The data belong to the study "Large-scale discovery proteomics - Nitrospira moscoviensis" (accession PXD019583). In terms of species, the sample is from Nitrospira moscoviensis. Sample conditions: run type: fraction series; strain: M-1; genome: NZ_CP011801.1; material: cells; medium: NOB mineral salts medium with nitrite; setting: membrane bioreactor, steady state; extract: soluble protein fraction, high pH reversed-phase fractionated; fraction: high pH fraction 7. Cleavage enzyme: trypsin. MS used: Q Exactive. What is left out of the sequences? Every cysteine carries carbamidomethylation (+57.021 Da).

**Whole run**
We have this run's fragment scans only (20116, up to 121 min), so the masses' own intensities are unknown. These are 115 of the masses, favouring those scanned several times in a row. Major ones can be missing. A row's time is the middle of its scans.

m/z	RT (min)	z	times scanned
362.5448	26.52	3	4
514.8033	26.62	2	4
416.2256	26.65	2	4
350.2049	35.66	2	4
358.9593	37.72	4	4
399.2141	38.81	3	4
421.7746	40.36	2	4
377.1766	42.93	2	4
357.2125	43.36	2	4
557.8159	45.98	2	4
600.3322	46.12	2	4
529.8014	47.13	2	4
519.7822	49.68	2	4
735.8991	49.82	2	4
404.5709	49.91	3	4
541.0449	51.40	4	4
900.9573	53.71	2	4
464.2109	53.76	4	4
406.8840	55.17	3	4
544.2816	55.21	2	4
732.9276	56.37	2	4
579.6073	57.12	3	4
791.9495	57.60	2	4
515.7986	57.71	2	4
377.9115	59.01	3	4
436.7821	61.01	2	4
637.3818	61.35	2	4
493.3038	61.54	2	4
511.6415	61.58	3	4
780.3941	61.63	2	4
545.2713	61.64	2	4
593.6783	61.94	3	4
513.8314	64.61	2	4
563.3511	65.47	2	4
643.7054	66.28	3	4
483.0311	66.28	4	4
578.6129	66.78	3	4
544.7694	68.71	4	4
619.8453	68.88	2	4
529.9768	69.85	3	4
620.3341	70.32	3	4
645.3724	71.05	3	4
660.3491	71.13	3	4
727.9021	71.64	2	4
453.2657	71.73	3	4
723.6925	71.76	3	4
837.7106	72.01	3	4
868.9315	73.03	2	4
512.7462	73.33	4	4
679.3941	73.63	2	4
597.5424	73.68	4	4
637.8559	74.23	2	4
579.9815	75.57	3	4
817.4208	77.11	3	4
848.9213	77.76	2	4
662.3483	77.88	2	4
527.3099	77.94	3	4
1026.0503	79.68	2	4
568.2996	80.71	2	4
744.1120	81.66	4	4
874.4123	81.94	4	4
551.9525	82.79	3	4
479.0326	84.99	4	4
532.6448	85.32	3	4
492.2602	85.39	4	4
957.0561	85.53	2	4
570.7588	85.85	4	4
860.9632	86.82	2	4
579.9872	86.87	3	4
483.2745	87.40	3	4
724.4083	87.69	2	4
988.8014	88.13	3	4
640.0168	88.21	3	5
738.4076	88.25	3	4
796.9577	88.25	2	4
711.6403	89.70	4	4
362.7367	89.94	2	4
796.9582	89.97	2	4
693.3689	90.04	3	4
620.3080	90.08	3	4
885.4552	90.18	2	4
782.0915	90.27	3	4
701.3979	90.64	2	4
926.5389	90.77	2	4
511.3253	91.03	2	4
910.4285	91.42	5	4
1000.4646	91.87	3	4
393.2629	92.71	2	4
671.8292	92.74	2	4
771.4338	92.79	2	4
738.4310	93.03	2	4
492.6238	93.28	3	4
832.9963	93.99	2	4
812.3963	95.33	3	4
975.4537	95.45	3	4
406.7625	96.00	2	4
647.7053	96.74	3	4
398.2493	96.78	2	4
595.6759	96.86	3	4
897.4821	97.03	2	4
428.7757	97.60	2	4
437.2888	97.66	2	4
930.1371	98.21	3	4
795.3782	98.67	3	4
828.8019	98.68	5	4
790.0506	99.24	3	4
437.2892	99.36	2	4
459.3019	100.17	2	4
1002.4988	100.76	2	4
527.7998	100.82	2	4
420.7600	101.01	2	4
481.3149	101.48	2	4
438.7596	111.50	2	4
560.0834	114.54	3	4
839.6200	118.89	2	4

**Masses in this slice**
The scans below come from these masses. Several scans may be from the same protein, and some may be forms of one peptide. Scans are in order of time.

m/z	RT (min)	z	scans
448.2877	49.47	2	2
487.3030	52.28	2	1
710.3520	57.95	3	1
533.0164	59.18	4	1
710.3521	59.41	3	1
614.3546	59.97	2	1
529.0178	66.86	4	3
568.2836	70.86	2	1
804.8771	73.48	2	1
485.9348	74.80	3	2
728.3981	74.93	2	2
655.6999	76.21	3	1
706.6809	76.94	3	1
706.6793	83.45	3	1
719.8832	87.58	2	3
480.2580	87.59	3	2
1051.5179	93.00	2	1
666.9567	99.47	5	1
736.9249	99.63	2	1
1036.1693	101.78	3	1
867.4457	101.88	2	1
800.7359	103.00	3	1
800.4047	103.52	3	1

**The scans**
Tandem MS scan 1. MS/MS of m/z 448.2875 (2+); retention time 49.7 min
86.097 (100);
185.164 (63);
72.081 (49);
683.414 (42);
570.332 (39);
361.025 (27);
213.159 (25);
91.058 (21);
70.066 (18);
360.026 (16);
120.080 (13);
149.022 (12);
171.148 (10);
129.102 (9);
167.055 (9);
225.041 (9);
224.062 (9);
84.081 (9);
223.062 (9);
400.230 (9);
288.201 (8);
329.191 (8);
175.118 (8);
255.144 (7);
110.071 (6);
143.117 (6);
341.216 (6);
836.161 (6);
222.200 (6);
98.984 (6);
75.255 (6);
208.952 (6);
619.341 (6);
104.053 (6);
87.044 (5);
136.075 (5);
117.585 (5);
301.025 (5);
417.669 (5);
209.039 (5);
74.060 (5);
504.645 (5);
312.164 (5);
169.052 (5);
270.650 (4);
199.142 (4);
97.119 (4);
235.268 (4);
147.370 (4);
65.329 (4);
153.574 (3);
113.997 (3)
Fragment assignments: 175.118 y1; 329.191 y3; 400.230 y4; 570.332 y6; 683.414 y7; 213.159 b2; 255.144 y2-NH3; 312.164 y3-NH3; 185.164 a2; 70.066 imm P; 72.081 imm V; 86.097 imm L/I
Candidate: LVLGLAGPR
Confidence: 0.99

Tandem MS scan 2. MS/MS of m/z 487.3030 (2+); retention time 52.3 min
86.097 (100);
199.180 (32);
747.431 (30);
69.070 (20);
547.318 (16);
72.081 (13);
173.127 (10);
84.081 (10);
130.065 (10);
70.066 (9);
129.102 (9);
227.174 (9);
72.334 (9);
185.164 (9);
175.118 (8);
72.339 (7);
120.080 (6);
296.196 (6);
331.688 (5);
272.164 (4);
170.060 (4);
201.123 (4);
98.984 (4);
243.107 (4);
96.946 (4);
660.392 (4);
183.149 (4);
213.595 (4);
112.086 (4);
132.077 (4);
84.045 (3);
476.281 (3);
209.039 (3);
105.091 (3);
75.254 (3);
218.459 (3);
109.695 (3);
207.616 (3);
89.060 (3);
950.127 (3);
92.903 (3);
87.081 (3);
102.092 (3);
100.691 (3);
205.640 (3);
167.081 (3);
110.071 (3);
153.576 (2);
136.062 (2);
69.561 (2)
Fragment assignments: 175.118 y1; 476.281 y4; 547.318 y5; 747.431 y7; 227.174 b2; 296.196 b3-H2O; 199.180 a2; 173.127 int. LS-CO; 201.123 int. LS; 86.097 imm L/I; 112.086 imm R-NH3
Candidate: LLSIALTSR
Confidence: 0.99

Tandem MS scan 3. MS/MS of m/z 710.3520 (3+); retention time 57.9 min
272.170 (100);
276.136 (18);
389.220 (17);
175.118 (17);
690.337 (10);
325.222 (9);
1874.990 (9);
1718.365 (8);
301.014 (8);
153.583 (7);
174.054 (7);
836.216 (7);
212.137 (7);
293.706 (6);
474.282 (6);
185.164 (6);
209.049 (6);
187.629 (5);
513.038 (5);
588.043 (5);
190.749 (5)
Fragment assignments: 175.118 y1; 272.170 y2; 276.136 b2; 389.220 b3; 212.137 b2-CH4SO; 325.222 b3-CH4SO
Candidate: M(+15.99)KLPIFLDNHSTTPMDPR
Confidence: 0.60

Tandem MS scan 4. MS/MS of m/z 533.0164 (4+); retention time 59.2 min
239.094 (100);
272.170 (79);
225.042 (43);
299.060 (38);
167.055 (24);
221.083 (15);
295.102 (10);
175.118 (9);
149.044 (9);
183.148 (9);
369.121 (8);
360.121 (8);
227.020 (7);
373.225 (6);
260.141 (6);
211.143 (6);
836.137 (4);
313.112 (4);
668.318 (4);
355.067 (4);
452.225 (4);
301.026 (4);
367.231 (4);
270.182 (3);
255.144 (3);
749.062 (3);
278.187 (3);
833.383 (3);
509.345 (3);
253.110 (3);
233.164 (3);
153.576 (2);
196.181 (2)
Fragment assignments: 175.118 y1; 272.170 y2; 833.383 y7; 260.141 b2; 373.225 b3; 255.144 y2-NH3; 360.121 int. PM(+15.99)D
Candidate: MKLPIFLDNHSTTPM(+15.99)DPR
Confidence: 0.90

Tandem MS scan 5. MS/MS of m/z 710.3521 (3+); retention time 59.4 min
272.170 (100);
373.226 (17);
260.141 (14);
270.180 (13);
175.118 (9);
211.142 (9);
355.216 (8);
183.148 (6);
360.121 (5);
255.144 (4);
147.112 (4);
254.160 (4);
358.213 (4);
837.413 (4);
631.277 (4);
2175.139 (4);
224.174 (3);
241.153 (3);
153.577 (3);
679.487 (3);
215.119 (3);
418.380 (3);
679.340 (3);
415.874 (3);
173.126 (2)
Same neutral mass as scan 4, in a different charge state and at about the same time. Shared peaks include scan 4's b2, b3, y1 and y2.
Fragment assignments: 175.118 y1; 272.170 y2; 631.277 y5; 260.141 b2; 373.226 b3; 254.160 y2-H2O; 255.144 y2-NH3; 355.216 b3-H2O; 183.148 int. LP-CO; 211.142 int. LP; 358.213 int. PIF; 360.121 int. PM(+15.99)D
Candidate: MKLPIFLDNHSTTPM(+15.99)DPR
Confidence: 0.90

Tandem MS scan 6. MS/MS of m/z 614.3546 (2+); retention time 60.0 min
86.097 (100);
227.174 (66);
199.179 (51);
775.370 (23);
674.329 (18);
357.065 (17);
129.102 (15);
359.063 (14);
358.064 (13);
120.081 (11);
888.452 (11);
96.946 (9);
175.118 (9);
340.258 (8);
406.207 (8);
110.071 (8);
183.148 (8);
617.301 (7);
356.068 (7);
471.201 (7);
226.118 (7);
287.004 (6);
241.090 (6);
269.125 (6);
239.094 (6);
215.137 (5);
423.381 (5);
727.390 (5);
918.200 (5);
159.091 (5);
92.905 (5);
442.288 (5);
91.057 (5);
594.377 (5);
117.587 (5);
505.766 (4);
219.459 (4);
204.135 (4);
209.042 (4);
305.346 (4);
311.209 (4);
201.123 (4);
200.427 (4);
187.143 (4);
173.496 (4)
Fragment assignments: 204.135 y2; 406.207 y4; 617.301 y6; 674.329 y7; 775.370 y8; 888.452 y9; 227.174 b2; 340.258 b3; 129.102 y1-H2O; 199.179 a2; 187.143 int. LT-CO; 215.137 int. LT; 269.125 int. GPN; 471.201 int. PNMAG; 86.097 imm L/I
Candidate: LLILTGPNMAGK
Confidence: 0.99

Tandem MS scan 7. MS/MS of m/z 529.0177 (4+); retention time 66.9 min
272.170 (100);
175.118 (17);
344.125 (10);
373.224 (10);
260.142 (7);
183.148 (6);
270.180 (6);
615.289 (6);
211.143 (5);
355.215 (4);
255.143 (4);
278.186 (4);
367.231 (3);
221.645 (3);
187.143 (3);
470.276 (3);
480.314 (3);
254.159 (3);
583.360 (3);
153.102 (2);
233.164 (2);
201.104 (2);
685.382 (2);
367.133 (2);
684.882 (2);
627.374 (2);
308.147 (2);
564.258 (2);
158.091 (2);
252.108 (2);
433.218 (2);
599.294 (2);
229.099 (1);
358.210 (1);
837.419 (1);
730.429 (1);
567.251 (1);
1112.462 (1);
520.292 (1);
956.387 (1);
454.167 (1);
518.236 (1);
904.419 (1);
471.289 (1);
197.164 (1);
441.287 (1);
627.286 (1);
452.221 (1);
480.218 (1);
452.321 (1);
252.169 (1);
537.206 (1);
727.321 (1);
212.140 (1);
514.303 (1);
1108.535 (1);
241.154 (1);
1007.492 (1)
Against scan 5, the neutral mass is about 15.99 Da lighter. Shared peaks include that scan's b2, b3, y1 and y2. Moved by the same mass: scan 5's y5 to 615.289.
Fragment assignments: 175.118 y1; 272.170 y2; 518.236 y4; 615.289 y5; 308.147 y5^2; 904.419 y8; 260.142 b2; 373.224 b3; 470.276 b4; 583.360 b5; 730.429 b6; 158.091 y1-NH3; 254.159 y2-H2O; 255.143 y2-NH3; 355.215 b3-H2O; 183.148 int. LP-CO; 201.104 int. PM-CO; 211.143 int. LP; 229.099 int. PM; 252.108 int. NH; 344.125 int. PMD; 358.210 int. PIF; 367.133 int. DNH; 452.321 int. KLPI; 454.167 int. DNHS; 480.218 int. LDNH
Candidate: MKLPIFLDNHSTTPMDPR
Confidence: 0.99

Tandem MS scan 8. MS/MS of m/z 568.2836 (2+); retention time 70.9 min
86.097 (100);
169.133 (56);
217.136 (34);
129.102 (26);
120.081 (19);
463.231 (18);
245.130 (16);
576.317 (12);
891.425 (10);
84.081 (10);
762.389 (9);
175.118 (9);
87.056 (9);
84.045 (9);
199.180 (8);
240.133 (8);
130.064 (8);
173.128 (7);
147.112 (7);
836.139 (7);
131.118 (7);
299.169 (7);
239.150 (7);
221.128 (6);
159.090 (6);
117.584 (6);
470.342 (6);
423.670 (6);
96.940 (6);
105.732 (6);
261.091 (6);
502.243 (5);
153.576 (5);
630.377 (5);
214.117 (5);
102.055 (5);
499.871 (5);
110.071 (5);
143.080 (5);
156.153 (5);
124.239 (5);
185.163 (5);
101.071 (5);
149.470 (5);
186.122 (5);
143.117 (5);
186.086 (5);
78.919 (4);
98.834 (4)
Fragment assignments: 147.112 y1; 463.231 y4; 576.317 y5; 762.389 y6; 891.425 y7; 245.130 b2; 129.102 y1-H2O; 217.136 a2; 299.169 int. LGQ; 84.045 imm E-H2O; 84.081 imm K-NH3; 86.097 imm L/I; 101.071 imm Q; 102.055 imm E; 159.090 imm W
Candidate: LMEWLGQMK
Confidence: 0.99

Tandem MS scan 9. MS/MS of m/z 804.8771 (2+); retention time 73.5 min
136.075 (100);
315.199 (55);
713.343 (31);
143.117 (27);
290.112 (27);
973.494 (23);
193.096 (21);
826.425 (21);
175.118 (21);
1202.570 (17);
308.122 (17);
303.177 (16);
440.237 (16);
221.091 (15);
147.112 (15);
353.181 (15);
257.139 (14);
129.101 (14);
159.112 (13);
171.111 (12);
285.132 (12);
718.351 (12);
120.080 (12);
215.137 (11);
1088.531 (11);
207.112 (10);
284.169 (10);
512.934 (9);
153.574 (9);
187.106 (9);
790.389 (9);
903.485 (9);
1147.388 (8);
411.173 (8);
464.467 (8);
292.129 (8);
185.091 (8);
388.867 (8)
Fragment assignments: 175.118 y1; 303.177 y2; 440.237 y3; 713.343 y5; 826.425 y6; 973.494 y7; 1088.531 y8; 1202.570 y9; 221.091 b2; 308.122 b3; 290.112 b3-H2O; 193.096 a2; 159.112 int. SV-CO; 187.106 int. SV; 411.173 int. SWH; 120.080 imm F; 136.075 imm Y
Candidate: GYSVNDFLSWHQR
Confidence: 0.99

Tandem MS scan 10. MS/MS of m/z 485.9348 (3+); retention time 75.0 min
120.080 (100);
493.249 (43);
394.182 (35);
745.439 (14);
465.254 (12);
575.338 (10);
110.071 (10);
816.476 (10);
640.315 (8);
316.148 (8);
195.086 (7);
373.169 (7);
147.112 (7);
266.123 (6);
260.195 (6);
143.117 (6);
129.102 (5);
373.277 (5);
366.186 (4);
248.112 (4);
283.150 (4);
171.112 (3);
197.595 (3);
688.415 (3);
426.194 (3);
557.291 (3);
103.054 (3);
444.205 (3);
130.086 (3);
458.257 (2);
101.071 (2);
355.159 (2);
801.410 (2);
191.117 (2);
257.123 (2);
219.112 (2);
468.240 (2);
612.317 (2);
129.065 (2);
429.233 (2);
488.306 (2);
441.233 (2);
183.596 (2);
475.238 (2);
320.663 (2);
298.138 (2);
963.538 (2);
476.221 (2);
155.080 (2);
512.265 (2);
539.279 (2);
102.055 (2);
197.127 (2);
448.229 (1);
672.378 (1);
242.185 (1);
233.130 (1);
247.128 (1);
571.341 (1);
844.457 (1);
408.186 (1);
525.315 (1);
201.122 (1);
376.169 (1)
Fragment assignments: 147.112 y1; 260.195 y2; 373.277 y3; 488.306 y4; 575.338 y5; 688.415 y6; 745.439 y7; 816.476 y8; 963.538 y9; 195.086 b2; 266.123 b3; 394.182 b4; 197.595 b4^2; 493.249 b5; 247.128 b5^2; 640.315 b6; 320.663 b6^2; 441.233 b9^2; 129.102 y1-H2O; 130.086 y1-NH3; 242.185 y2-H2O; 248.112 b3-H2O; 376.169 b4-H2O; 475.238 b5-H2O; 476.221 b5-NH3; 366.186 a4; 465.254 a5; 129.065 int. GA; 143.117 int. GL-CO; 171.112 int. GL; 191.117 int. FA-CO; 201.122 int. LS; 219.112 int. FA; 257.123 int. GAQ; 298.138 int. LSD-H2O; 316.148 int. LSD; 373.169 int. GLSD; 429.233 int. LSDL; 101.071 imm Q; 110.071 imm H; 120.080 imm F
Candidate: HGAQVFAGLSDLLK
Confidence: 0.99

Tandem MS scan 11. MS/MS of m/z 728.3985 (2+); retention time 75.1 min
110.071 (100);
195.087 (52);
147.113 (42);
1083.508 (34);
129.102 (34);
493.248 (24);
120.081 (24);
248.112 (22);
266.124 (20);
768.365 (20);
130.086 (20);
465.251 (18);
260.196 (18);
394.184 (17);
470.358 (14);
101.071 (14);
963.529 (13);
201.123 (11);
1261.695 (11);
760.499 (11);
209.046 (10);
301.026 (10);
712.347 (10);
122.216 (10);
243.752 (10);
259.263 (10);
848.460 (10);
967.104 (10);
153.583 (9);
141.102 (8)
Same neutral mass as scan 10, at another charge and at about the same time. The peaks in common include that scan's b2, b3, b4, b5, y1 and y2.
Fragment assignments: 147.113 y1; 260.196 y2; 1261.695 y12; 195.087 b2; 266.124 b3; 394.184 b4; 493.248 b5; 768.365 b8; 1083.508 b11; 129.102 y1-H2O; 130.086 y1-NH3; 248.112 b3-H2O; 201.123 int. LS; 101.071 imm Q; 110.071 imm H; 120.081 imm F
Candidate: HGAQVFAGLSDLLK
Confidence: 0.99

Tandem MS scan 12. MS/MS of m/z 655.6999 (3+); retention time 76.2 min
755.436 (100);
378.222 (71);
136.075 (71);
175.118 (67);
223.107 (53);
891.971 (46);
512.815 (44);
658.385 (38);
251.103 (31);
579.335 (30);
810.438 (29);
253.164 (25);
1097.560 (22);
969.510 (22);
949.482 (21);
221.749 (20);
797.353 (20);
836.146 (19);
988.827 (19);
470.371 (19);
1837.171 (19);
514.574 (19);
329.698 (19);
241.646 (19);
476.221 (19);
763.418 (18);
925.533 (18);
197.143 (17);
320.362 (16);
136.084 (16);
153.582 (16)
Fragment assignments: 175.118 y1; 658.385 y6; 329.698 y6^2; 755.436 y7; 378.222 y7^2; 925.533 y9; 251.103 b2; 969.510 b9; 1097.560 b11; 223.107 a2; 136.075 imm Y
Candidate: SYGIHVAQLAGLPPSVISR
Confidence: 0.90

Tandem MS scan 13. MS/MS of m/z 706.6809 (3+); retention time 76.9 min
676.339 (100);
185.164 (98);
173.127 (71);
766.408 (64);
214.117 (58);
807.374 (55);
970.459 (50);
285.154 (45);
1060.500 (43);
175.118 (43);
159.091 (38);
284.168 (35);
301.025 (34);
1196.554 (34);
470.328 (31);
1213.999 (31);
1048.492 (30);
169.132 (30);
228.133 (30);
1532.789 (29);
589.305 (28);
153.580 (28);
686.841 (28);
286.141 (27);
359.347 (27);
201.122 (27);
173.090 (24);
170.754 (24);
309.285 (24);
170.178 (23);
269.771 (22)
Fragment assignments: 284.168 y2; 589.305 y5; 676.339 y6; 807.374 y7; 766.408 b7; 970.459 b9
Candidate: IPVNVQDM(+15.99)GIDLMSFSAHK
Confidence: 0.90

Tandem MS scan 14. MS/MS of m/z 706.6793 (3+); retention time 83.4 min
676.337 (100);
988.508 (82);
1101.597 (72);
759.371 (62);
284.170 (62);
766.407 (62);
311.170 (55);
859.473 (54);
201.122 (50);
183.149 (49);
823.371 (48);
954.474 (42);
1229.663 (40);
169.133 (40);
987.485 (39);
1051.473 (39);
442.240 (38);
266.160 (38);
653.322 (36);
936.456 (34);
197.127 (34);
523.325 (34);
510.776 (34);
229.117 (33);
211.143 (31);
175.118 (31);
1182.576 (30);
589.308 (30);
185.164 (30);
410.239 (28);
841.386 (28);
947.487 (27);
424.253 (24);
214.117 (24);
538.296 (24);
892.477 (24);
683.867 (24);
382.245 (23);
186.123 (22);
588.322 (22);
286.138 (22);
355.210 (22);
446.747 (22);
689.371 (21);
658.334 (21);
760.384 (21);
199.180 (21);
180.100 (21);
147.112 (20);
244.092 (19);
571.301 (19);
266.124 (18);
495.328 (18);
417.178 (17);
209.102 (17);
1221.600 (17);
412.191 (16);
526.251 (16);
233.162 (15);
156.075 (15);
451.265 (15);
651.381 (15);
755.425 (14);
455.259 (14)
Same precursor as scan 13, but 7 min later. A modification may sit on another residue here, which would move the fragments between the two sites. Shared peaks include that scan's b7, y2, y5 and y6.
Fragment assignments: 147.112 y1; 284.170 y2; 355.210 y3; 442.240 y4; 589.308 y5; 676.337 y6; 823.371 y7; 412.191 y7^2; 936.456 y8; 1051.473 y9; 526.251 y9^2; 1221.600 y11; 211.143 b2; 424.253 b4; 523.325 b5; 651.381 b6; 766.407 b7; 954.474 b9; 1182.576 b11; 266.160 y2-H2O; 571.301 y5-H2O; 658.334 y6-H2O; 759.371 y7-CH4SO; 987.485 y9-CH4SO; 183.149 a2; 495.328 a5; 286.138 int. GID; 311.170 int. PVN; 410.239 int. PVNV; 417.178 int. DMGI; 538.296 int. PVNVQ; 653.322 int. PVNVQD
Candidate: IPVNVQDMGIDLM(+15.99)SFSAHK
Confidence: 0.99

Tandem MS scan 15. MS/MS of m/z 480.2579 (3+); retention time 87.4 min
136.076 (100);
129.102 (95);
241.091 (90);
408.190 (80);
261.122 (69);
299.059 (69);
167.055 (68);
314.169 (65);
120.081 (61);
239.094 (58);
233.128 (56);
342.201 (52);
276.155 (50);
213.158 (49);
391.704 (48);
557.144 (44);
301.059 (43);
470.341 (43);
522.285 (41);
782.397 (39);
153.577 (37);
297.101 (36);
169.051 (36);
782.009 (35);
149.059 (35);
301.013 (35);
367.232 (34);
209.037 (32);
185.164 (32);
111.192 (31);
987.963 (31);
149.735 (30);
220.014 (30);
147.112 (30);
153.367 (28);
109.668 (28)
Fragment assignments: 147.112 y1; 276.155 y2; 522.285 y4; 782.397 y6; 391.704 y6^2; 213.158 b2; 342.201 b3; 129.102 y1-H2O; 185.164 a2; 314.169 int. LEA; 408.190 int. PYF; 120.081 imm F; 136.076 imm Y
Candidate: VLEAMLPYFVEK
Confidence: 0.99

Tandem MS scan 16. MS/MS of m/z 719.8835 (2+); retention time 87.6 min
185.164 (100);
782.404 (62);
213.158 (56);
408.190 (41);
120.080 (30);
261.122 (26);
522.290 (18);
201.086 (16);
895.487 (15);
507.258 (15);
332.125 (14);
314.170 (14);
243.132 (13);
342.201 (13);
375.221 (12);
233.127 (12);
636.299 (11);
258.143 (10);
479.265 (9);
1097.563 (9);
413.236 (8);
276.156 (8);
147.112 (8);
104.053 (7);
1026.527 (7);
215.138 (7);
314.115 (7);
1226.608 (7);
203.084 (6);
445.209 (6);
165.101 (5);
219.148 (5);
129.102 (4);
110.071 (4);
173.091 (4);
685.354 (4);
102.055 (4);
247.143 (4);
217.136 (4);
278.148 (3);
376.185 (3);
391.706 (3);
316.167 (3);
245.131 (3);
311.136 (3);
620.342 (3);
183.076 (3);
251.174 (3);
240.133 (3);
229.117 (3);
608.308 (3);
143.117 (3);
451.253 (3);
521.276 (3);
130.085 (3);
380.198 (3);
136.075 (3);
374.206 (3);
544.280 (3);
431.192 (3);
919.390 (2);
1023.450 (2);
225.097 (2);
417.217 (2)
Same neutral mass as scan 15, in a different charge state and at about the same time. Shared peaks include that scan's b2, b3, y1, y2, y4, y6 and y6^2.
Fragment assignments: 147.112 y1; 276.156 y2; 375.221 y3; 522.290 y4; 685.354 y5; 782.404 y6; 391.706 y6^2; 895.487 y7; 1026.527 y8; 1097.563 y9; 1226.608 y10; 213.158 b2; 342.201 b3; 413.236 b4; 544.280 b5; 129.102 y1-H2O; 130.085 y1-NH3; 258.143 y2-H2O; 185.164 a2; 173.091 int. EA-CO; 183.076 int. EA-H2O; 201.086 int. EA; 203.084 int. AM; 215.138 int. LE-CO; 217.136 int. ML-CO; 219.148 int. FV-CO; 229.117 int. VE; 233.127 int. PY-CO; 243.132 int. LE; 245.131 int. ML; 247.143 int. FV; 261.122 int. PY; 311.136 int. YF; 314.115 int. EAM-H2O; 314.170 int. LEA; 316.167 int. AML; 332.125 int. EAM; 374.206 int. LPY; 376.185 int. FVE; 408.190 int. PYF; 445.209 int. LEAM; 507.258 int. PYFV; 521.276 int. LPYF; 636.299 int. PYFVE; 102.055 imm E; 104.053 imm M; 120.080 imm F; 136.075 imm Y
Candidate: VLEAMLPYFVEK
Confidence: 0.99

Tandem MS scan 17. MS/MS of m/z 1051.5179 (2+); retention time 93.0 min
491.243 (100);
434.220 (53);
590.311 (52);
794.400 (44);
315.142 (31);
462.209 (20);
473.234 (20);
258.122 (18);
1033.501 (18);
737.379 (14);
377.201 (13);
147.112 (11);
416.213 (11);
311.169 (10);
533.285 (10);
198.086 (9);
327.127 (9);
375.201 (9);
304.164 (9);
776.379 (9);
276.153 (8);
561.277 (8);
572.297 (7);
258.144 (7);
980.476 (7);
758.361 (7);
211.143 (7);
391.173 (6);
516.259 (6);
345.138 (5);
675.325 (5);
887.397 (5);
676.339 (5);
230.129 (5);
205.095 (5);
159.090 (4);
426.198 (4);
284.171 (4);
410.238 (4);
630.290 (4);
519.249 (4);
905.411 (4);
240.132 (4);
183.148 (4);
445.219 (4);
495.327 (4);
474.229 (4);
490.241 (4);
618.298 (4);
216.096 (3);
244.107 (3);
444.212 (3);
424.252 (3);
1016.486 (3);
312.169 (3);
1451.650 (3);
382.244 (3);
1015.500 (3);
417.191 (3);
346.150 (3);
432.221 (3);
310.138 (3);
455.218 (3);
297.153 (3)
Against scan 14, the neutral mass is about 15.99 Da lighter. The peaks in common include scan 14's b2, b4, y1, y2 and y6.
Fragment assignments: 147.112 y1; 284.171 y2; 676.339 y6; 1451.650 y13; 211.143 b2; 424.252 b4; 183.148 a2
Candidate: IPVNVQDMGIDLMSFSAHK
Confidence: 0.90

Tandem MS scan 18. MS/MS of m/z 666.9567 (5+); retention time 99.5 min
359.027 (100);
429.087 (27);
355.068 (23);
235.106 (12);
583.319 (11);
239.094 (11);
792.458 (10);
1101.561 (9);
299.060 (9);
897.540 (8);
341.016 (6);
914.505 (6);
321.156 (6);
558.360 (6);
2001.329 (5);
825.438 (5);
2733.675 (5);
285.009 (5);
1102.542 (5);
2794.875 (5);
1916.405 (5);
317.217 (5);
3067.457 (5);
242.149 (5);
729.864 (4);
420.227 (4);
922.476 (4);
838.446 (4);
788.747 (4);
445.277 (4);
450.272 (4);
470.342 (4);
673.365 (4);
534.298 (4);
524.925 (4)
Fragment assignments: 317.217 y3; 445.277 y4; 558.360 y5; 792.458 y7; 583.319 b5; 825.438 b7; 1101.561 b9; 729.864 b13^2
Candidate: RPSIELEEFKGGDEEPLKLQLESFLQAVK with an M+1 precursor
Confidence: 0.90

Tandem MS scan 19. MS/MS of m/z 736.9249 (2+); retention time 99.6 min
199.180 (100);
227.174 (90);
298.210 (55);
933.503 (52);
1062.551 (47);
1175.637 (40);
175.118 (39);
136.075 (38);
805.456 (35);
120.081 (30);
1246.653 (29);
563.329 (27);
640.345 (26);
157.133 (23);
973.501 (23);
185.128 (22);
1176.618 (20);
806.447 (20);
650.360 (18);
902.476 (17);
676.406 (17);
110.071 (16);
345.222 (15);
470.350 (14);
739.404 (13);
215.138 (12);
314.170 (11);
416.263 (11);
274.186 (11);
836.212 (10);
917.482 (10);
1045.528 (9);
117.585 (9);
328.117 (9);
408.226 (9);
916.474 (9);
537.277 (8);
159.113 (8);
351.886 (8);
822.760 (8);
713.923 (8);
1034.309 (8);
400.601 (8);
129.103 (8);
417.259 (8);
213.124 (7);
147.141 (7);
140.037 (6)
Fragment assignments: 175.118 y1; 274.186 y2; 345.222 y3; 416.263 y4; 563.329 y5; 676.406 y6; 805.456 y7; 933.503 y8; 1062.551 y9; 1175.637 y10; 227.174 b2; 298.210 b3; 916.474 y8-NH3; 1045.528 y9-NH3; 199.180 a2; 157.133 int. LA-CO; 185.128 int. LA; 314.170 int. ALE; 120.081 imm F; 917.482 y8-NH3 M+1
Candidate: LLALEQELFAAVR
Confidence: 0.99
Probably mixed in: SALQHLPDDFIAYVSQHLR (3+), giving 537.277 b5; 640.345 y5; 650.360 b6; 902.476 y7

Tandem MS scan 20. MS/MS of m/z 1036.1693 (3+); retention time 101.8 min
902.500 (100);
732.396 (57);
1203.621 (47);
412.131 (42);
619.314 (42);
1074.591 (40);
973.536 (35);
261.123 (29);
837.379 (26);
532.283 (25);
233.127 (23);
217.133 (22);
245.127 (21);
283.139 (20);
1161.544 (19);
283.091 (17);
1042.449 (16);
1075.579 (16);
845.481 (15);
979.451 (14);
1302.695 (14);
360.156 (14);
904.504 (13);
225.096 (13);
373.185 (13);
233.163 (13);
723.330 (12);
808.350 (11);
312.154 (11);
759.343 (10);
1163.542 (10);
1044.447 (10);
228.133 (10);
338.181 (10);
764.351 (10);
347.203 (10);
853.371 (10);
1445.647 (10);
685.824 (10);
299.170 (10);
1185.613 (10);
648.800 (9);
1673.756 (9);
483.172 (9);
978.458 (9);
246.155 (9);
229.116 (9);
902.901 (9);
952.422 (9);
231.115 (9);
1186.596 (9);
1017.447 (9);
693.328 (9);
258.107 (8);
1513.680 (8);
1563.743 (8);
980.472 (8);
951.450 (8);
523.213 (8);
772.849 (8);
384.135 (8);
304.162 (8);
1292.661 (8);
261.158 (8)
Fragment assignments: 246.155 y2; 347.203 y3; 532.283 y5; 619.314 y6; 732.396 y7; 845.481 y8; 902.500 y9; 973.536 y10; 1074.591 y11; 1203.621 y12; 1302.695 y13; 1161.544 y22^2; 228.133 b3; 979.451 b11; 1445.647 b15; 723.330 b15^2; 772.849 b16^2; 1673.756 b17; 837.379 b17^2; 902.901 b18^2; 952.422 b19^2; 1185.613 y12-H2O; 1186.596 y12-NH3; 648.800 b14-H2O^2; 764.351 b16-NH3^2; 225.096 int. HS; 229.116 int. VE; 231.115 int. MV; 299.170 int. NLA; 360.156 int. MVE
Candidate: VGASDNLAGGHSTFMVEMVETAGILSNATAR
Confidence: 0.99

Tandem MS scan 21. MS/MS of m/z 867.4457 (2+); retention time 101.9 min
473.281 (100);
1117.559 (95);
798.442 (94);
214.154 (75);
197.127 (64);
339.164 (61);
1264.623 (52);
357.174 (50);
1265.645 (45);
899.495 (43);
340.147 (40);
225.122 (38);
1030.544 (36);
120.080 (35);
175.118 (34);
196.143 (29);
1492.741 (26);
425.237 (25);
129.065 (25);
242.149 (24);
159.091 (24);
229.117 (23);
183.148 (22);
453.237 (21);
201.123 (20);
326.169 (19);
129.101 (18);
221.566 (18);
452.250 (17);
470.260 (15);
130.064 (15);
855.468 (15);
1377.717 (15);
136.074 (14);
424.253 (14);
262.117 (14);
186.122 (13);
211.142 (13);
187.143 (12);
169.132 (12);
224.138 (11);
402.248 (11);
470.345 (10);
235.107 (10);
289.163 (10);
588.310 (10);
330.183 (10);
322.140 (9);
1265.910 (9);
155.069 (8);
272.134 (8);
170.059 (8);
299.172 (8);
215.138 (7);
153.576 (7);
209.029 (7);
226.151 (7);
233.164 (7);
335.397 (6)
Fragment assignments: 175.118 y1; 289.163 y2; 402.248 y3; 473.281 y4; 588.310 y5; 798.442 y7; 899.495 y8; 1030.544 y9; 1117.559 y10; 1264.623 y11; 1377.717 y12; 1492.741 y13; 242.149 b2; 357.174 b3; 470.260 b4; 272.134 y2-NH3; 224.138 b2-H2O; 225.122 b2-NH3; 339.164 b3-H2O; 340.147 b3-NH3; 452.250 b4-H2O; 453.237 b4-NH3; 214.154 a2; 183.148 int. PL-CO; 201.123 int. ID-CO; 211.142 int. PL; 229.117 int. ID; 235.107 int. FS; 299.172 int. ALN; 326.169 int. PLD; 120.080 imm F
Candidate: QIDLFSMTPLDALNR
Confidence: 0.99

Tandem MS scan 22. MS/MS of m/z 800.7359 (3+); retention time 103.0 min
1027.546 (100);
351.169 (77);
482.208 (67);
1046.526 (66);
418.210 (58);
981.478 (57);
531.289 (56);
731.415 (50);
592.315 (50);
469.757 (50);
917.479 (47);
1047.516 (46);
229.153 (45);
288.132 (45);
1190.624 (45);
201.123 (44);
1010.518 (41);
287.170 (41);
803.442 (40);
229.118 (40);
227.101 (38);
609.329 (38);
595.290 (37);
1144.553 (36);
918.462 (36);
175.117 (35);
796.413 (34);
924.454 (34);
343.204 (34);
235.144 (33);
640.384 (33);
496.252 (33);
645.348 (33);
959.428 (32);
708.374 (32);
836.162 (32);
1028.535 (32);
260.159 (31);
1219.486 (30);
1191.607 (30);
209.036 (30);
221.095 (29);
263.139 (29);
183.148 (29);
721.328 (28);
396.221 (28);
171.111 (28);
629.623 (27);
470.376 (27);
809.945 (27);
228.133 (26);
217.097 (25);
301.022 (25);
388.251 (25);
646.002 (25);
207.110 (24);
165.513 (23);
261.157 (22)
Fragment assignments: 351.169 y3; 482.208 y4; 595.290 y5; 708.374 y6; 924.454 y8; 981.478 y9; 609.329 b6; 1027.546 b10; 1190.624 b11; 287.170 y3-CH4SO; 418.210 y4-CH4SO; 592.315 b6-NH3; 1010.518 b10-NH3; 183.148 a2; 496.252 int. PGNLN
Candidate: LPGNLNISFAYVEGESLLMGM(+15.99)K with an M+1 precursor
Confidence: 0.85

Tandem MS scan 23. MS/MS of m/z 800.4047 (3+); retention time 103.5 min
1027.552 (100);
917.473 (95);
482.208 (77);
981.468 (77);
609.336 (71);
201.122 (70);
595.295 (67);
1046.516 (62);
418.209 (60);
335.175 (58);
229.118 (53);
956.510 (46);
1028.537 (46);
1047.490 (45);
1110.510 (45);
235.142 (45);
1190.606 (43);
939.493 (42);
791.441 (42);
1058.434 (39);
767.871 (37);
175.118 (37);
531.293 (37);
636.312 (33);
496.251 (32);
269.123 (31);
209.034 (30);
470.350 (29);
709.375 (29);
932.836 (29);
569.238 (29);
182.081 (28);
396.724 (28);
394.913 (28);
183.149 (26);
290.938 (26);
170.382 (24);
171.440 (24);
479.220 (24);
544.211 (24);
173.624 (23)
Fragment assignments: 335.175 y3; 482.208 y4; 595.295 y5; 981.468 y9; 1110.510 y10; 609.336 b6; 956.510 b9; 1027.552 b10; 1190.606 b11; 418.209 y4-CH4SO; 531.293 y5-CH4SO; 917.473 y9-CH4SO; 1046.516 y10-CH4SO; 791.441 b8-H2O; 939.493 b9-NH3; 183.149 a2; 269.123 int. PGN; 496.251 int. PGNLN
Candidate: LPGNLNISFAYVEGESLLM(+15.99)GMK
Confidence: 0.85

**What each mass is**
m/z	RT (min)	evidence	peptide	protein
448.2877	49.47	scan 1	LVLGLAGPR	mutS
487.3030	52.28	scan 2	LLSIALTSR	mutS
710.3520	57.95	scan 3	M(+15.99)KLPIFLDNHSTTPMDPR (uncertain)	iscS, if the peptide is right
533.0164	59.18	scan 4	MKLPIFLDNHSTTPM(+15.99)DPR	iscS
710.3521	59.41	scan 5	MKLPIFLDNHSTTPM(+15.99)DPR	iscS
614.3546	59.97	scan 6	LLILTGPNMAGK	mutS
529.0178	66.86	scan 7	MKLPIFLDNHSTTPMDPR	iscS
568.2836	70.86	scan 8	LMEWLGQMK	mutS
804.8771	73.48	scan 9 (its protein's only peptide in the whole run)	GYSVNDFLSWHQR	GmrSD restriction endonucleases N-terminal domain-containing protein (A0A0K2GA33) (rests on one peptide)
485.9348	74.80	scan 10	HGAQVFAGLSDLLK	Putative Oxidoreductase, Gfo/Idh/MocA family (A0A0K2GG66)
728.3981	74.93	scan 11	HGAQVFAGLSDLLK	Putative Oxidoreductase, Gfo/Idh/MocA family (A0A0K2GG66)
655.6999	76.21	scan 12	SYGIHVAQLAGLPPSVISR	mutS
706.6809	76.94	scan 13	IPVNVQDM(+15.99)GIDLMSFSAHK	iscS
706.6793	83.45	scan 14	IPVNVQDMGIDLM(+15.99)SFSAHK	iscS
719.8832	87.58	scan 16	VLEAMLPYFVEK	iscS
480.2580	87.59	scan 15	VLEAMLPYFVEK	iscS
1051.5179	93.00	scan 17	IPVNVQDMGIDLMSFSAHK	iscS
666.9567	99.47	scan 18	RPSIELEEFKGGDEEPLKLQLESFLQAVK with an M+1 precursor	Putative Oxidoreductase, Gfo/Idh/MocA family (A0A0K2GG66)
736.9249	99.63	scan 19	LLALEQELFAAVR	mutS
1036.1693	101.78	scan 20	VGASDNLAGGHSTFMVEMVETAGILSNATAR	mutS
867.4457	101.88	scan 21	QIDLFSMTPLDALNR	mutS
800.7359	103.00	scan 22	LPGNLNISFAYVEGESLLMGM(+15.99)K with an M+1 precursor	iscS
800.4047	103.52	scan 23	LPGNLNISFAYVEGESLLM(+15.99)GMK	iscS

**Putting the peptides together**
- Scans 1, 2, 6, 8, 12, 19, 20 and 21: 8 peptides of DNA mismatch repair protein MutS (mutS, A0A0K2GIR2). These scans cover residues 46-54, 192-200, 373-381, 538-550, 629-640, 677-707, 792-810 and 852-866 of its 884 residues.
- Scans 4, 5, 7, 13, 14, 15, 16, 17, 22 and 23: 4 peptides of Cysteine desulfurase IscS (iscS, A0A0K2GIC1). These scans cover residues 1-30, 187-205 and 298-319 of its 405 residues. Scan 3 may belong here too.
- Scans 10, 11 and 18: 2 peptides of Putative Oxidoreductase, Gfo/Idh/MocA family (NITMOv2_3534, A0A0K2GG66). These scans cover residues 48-61 and 253-281 of its 317 residues.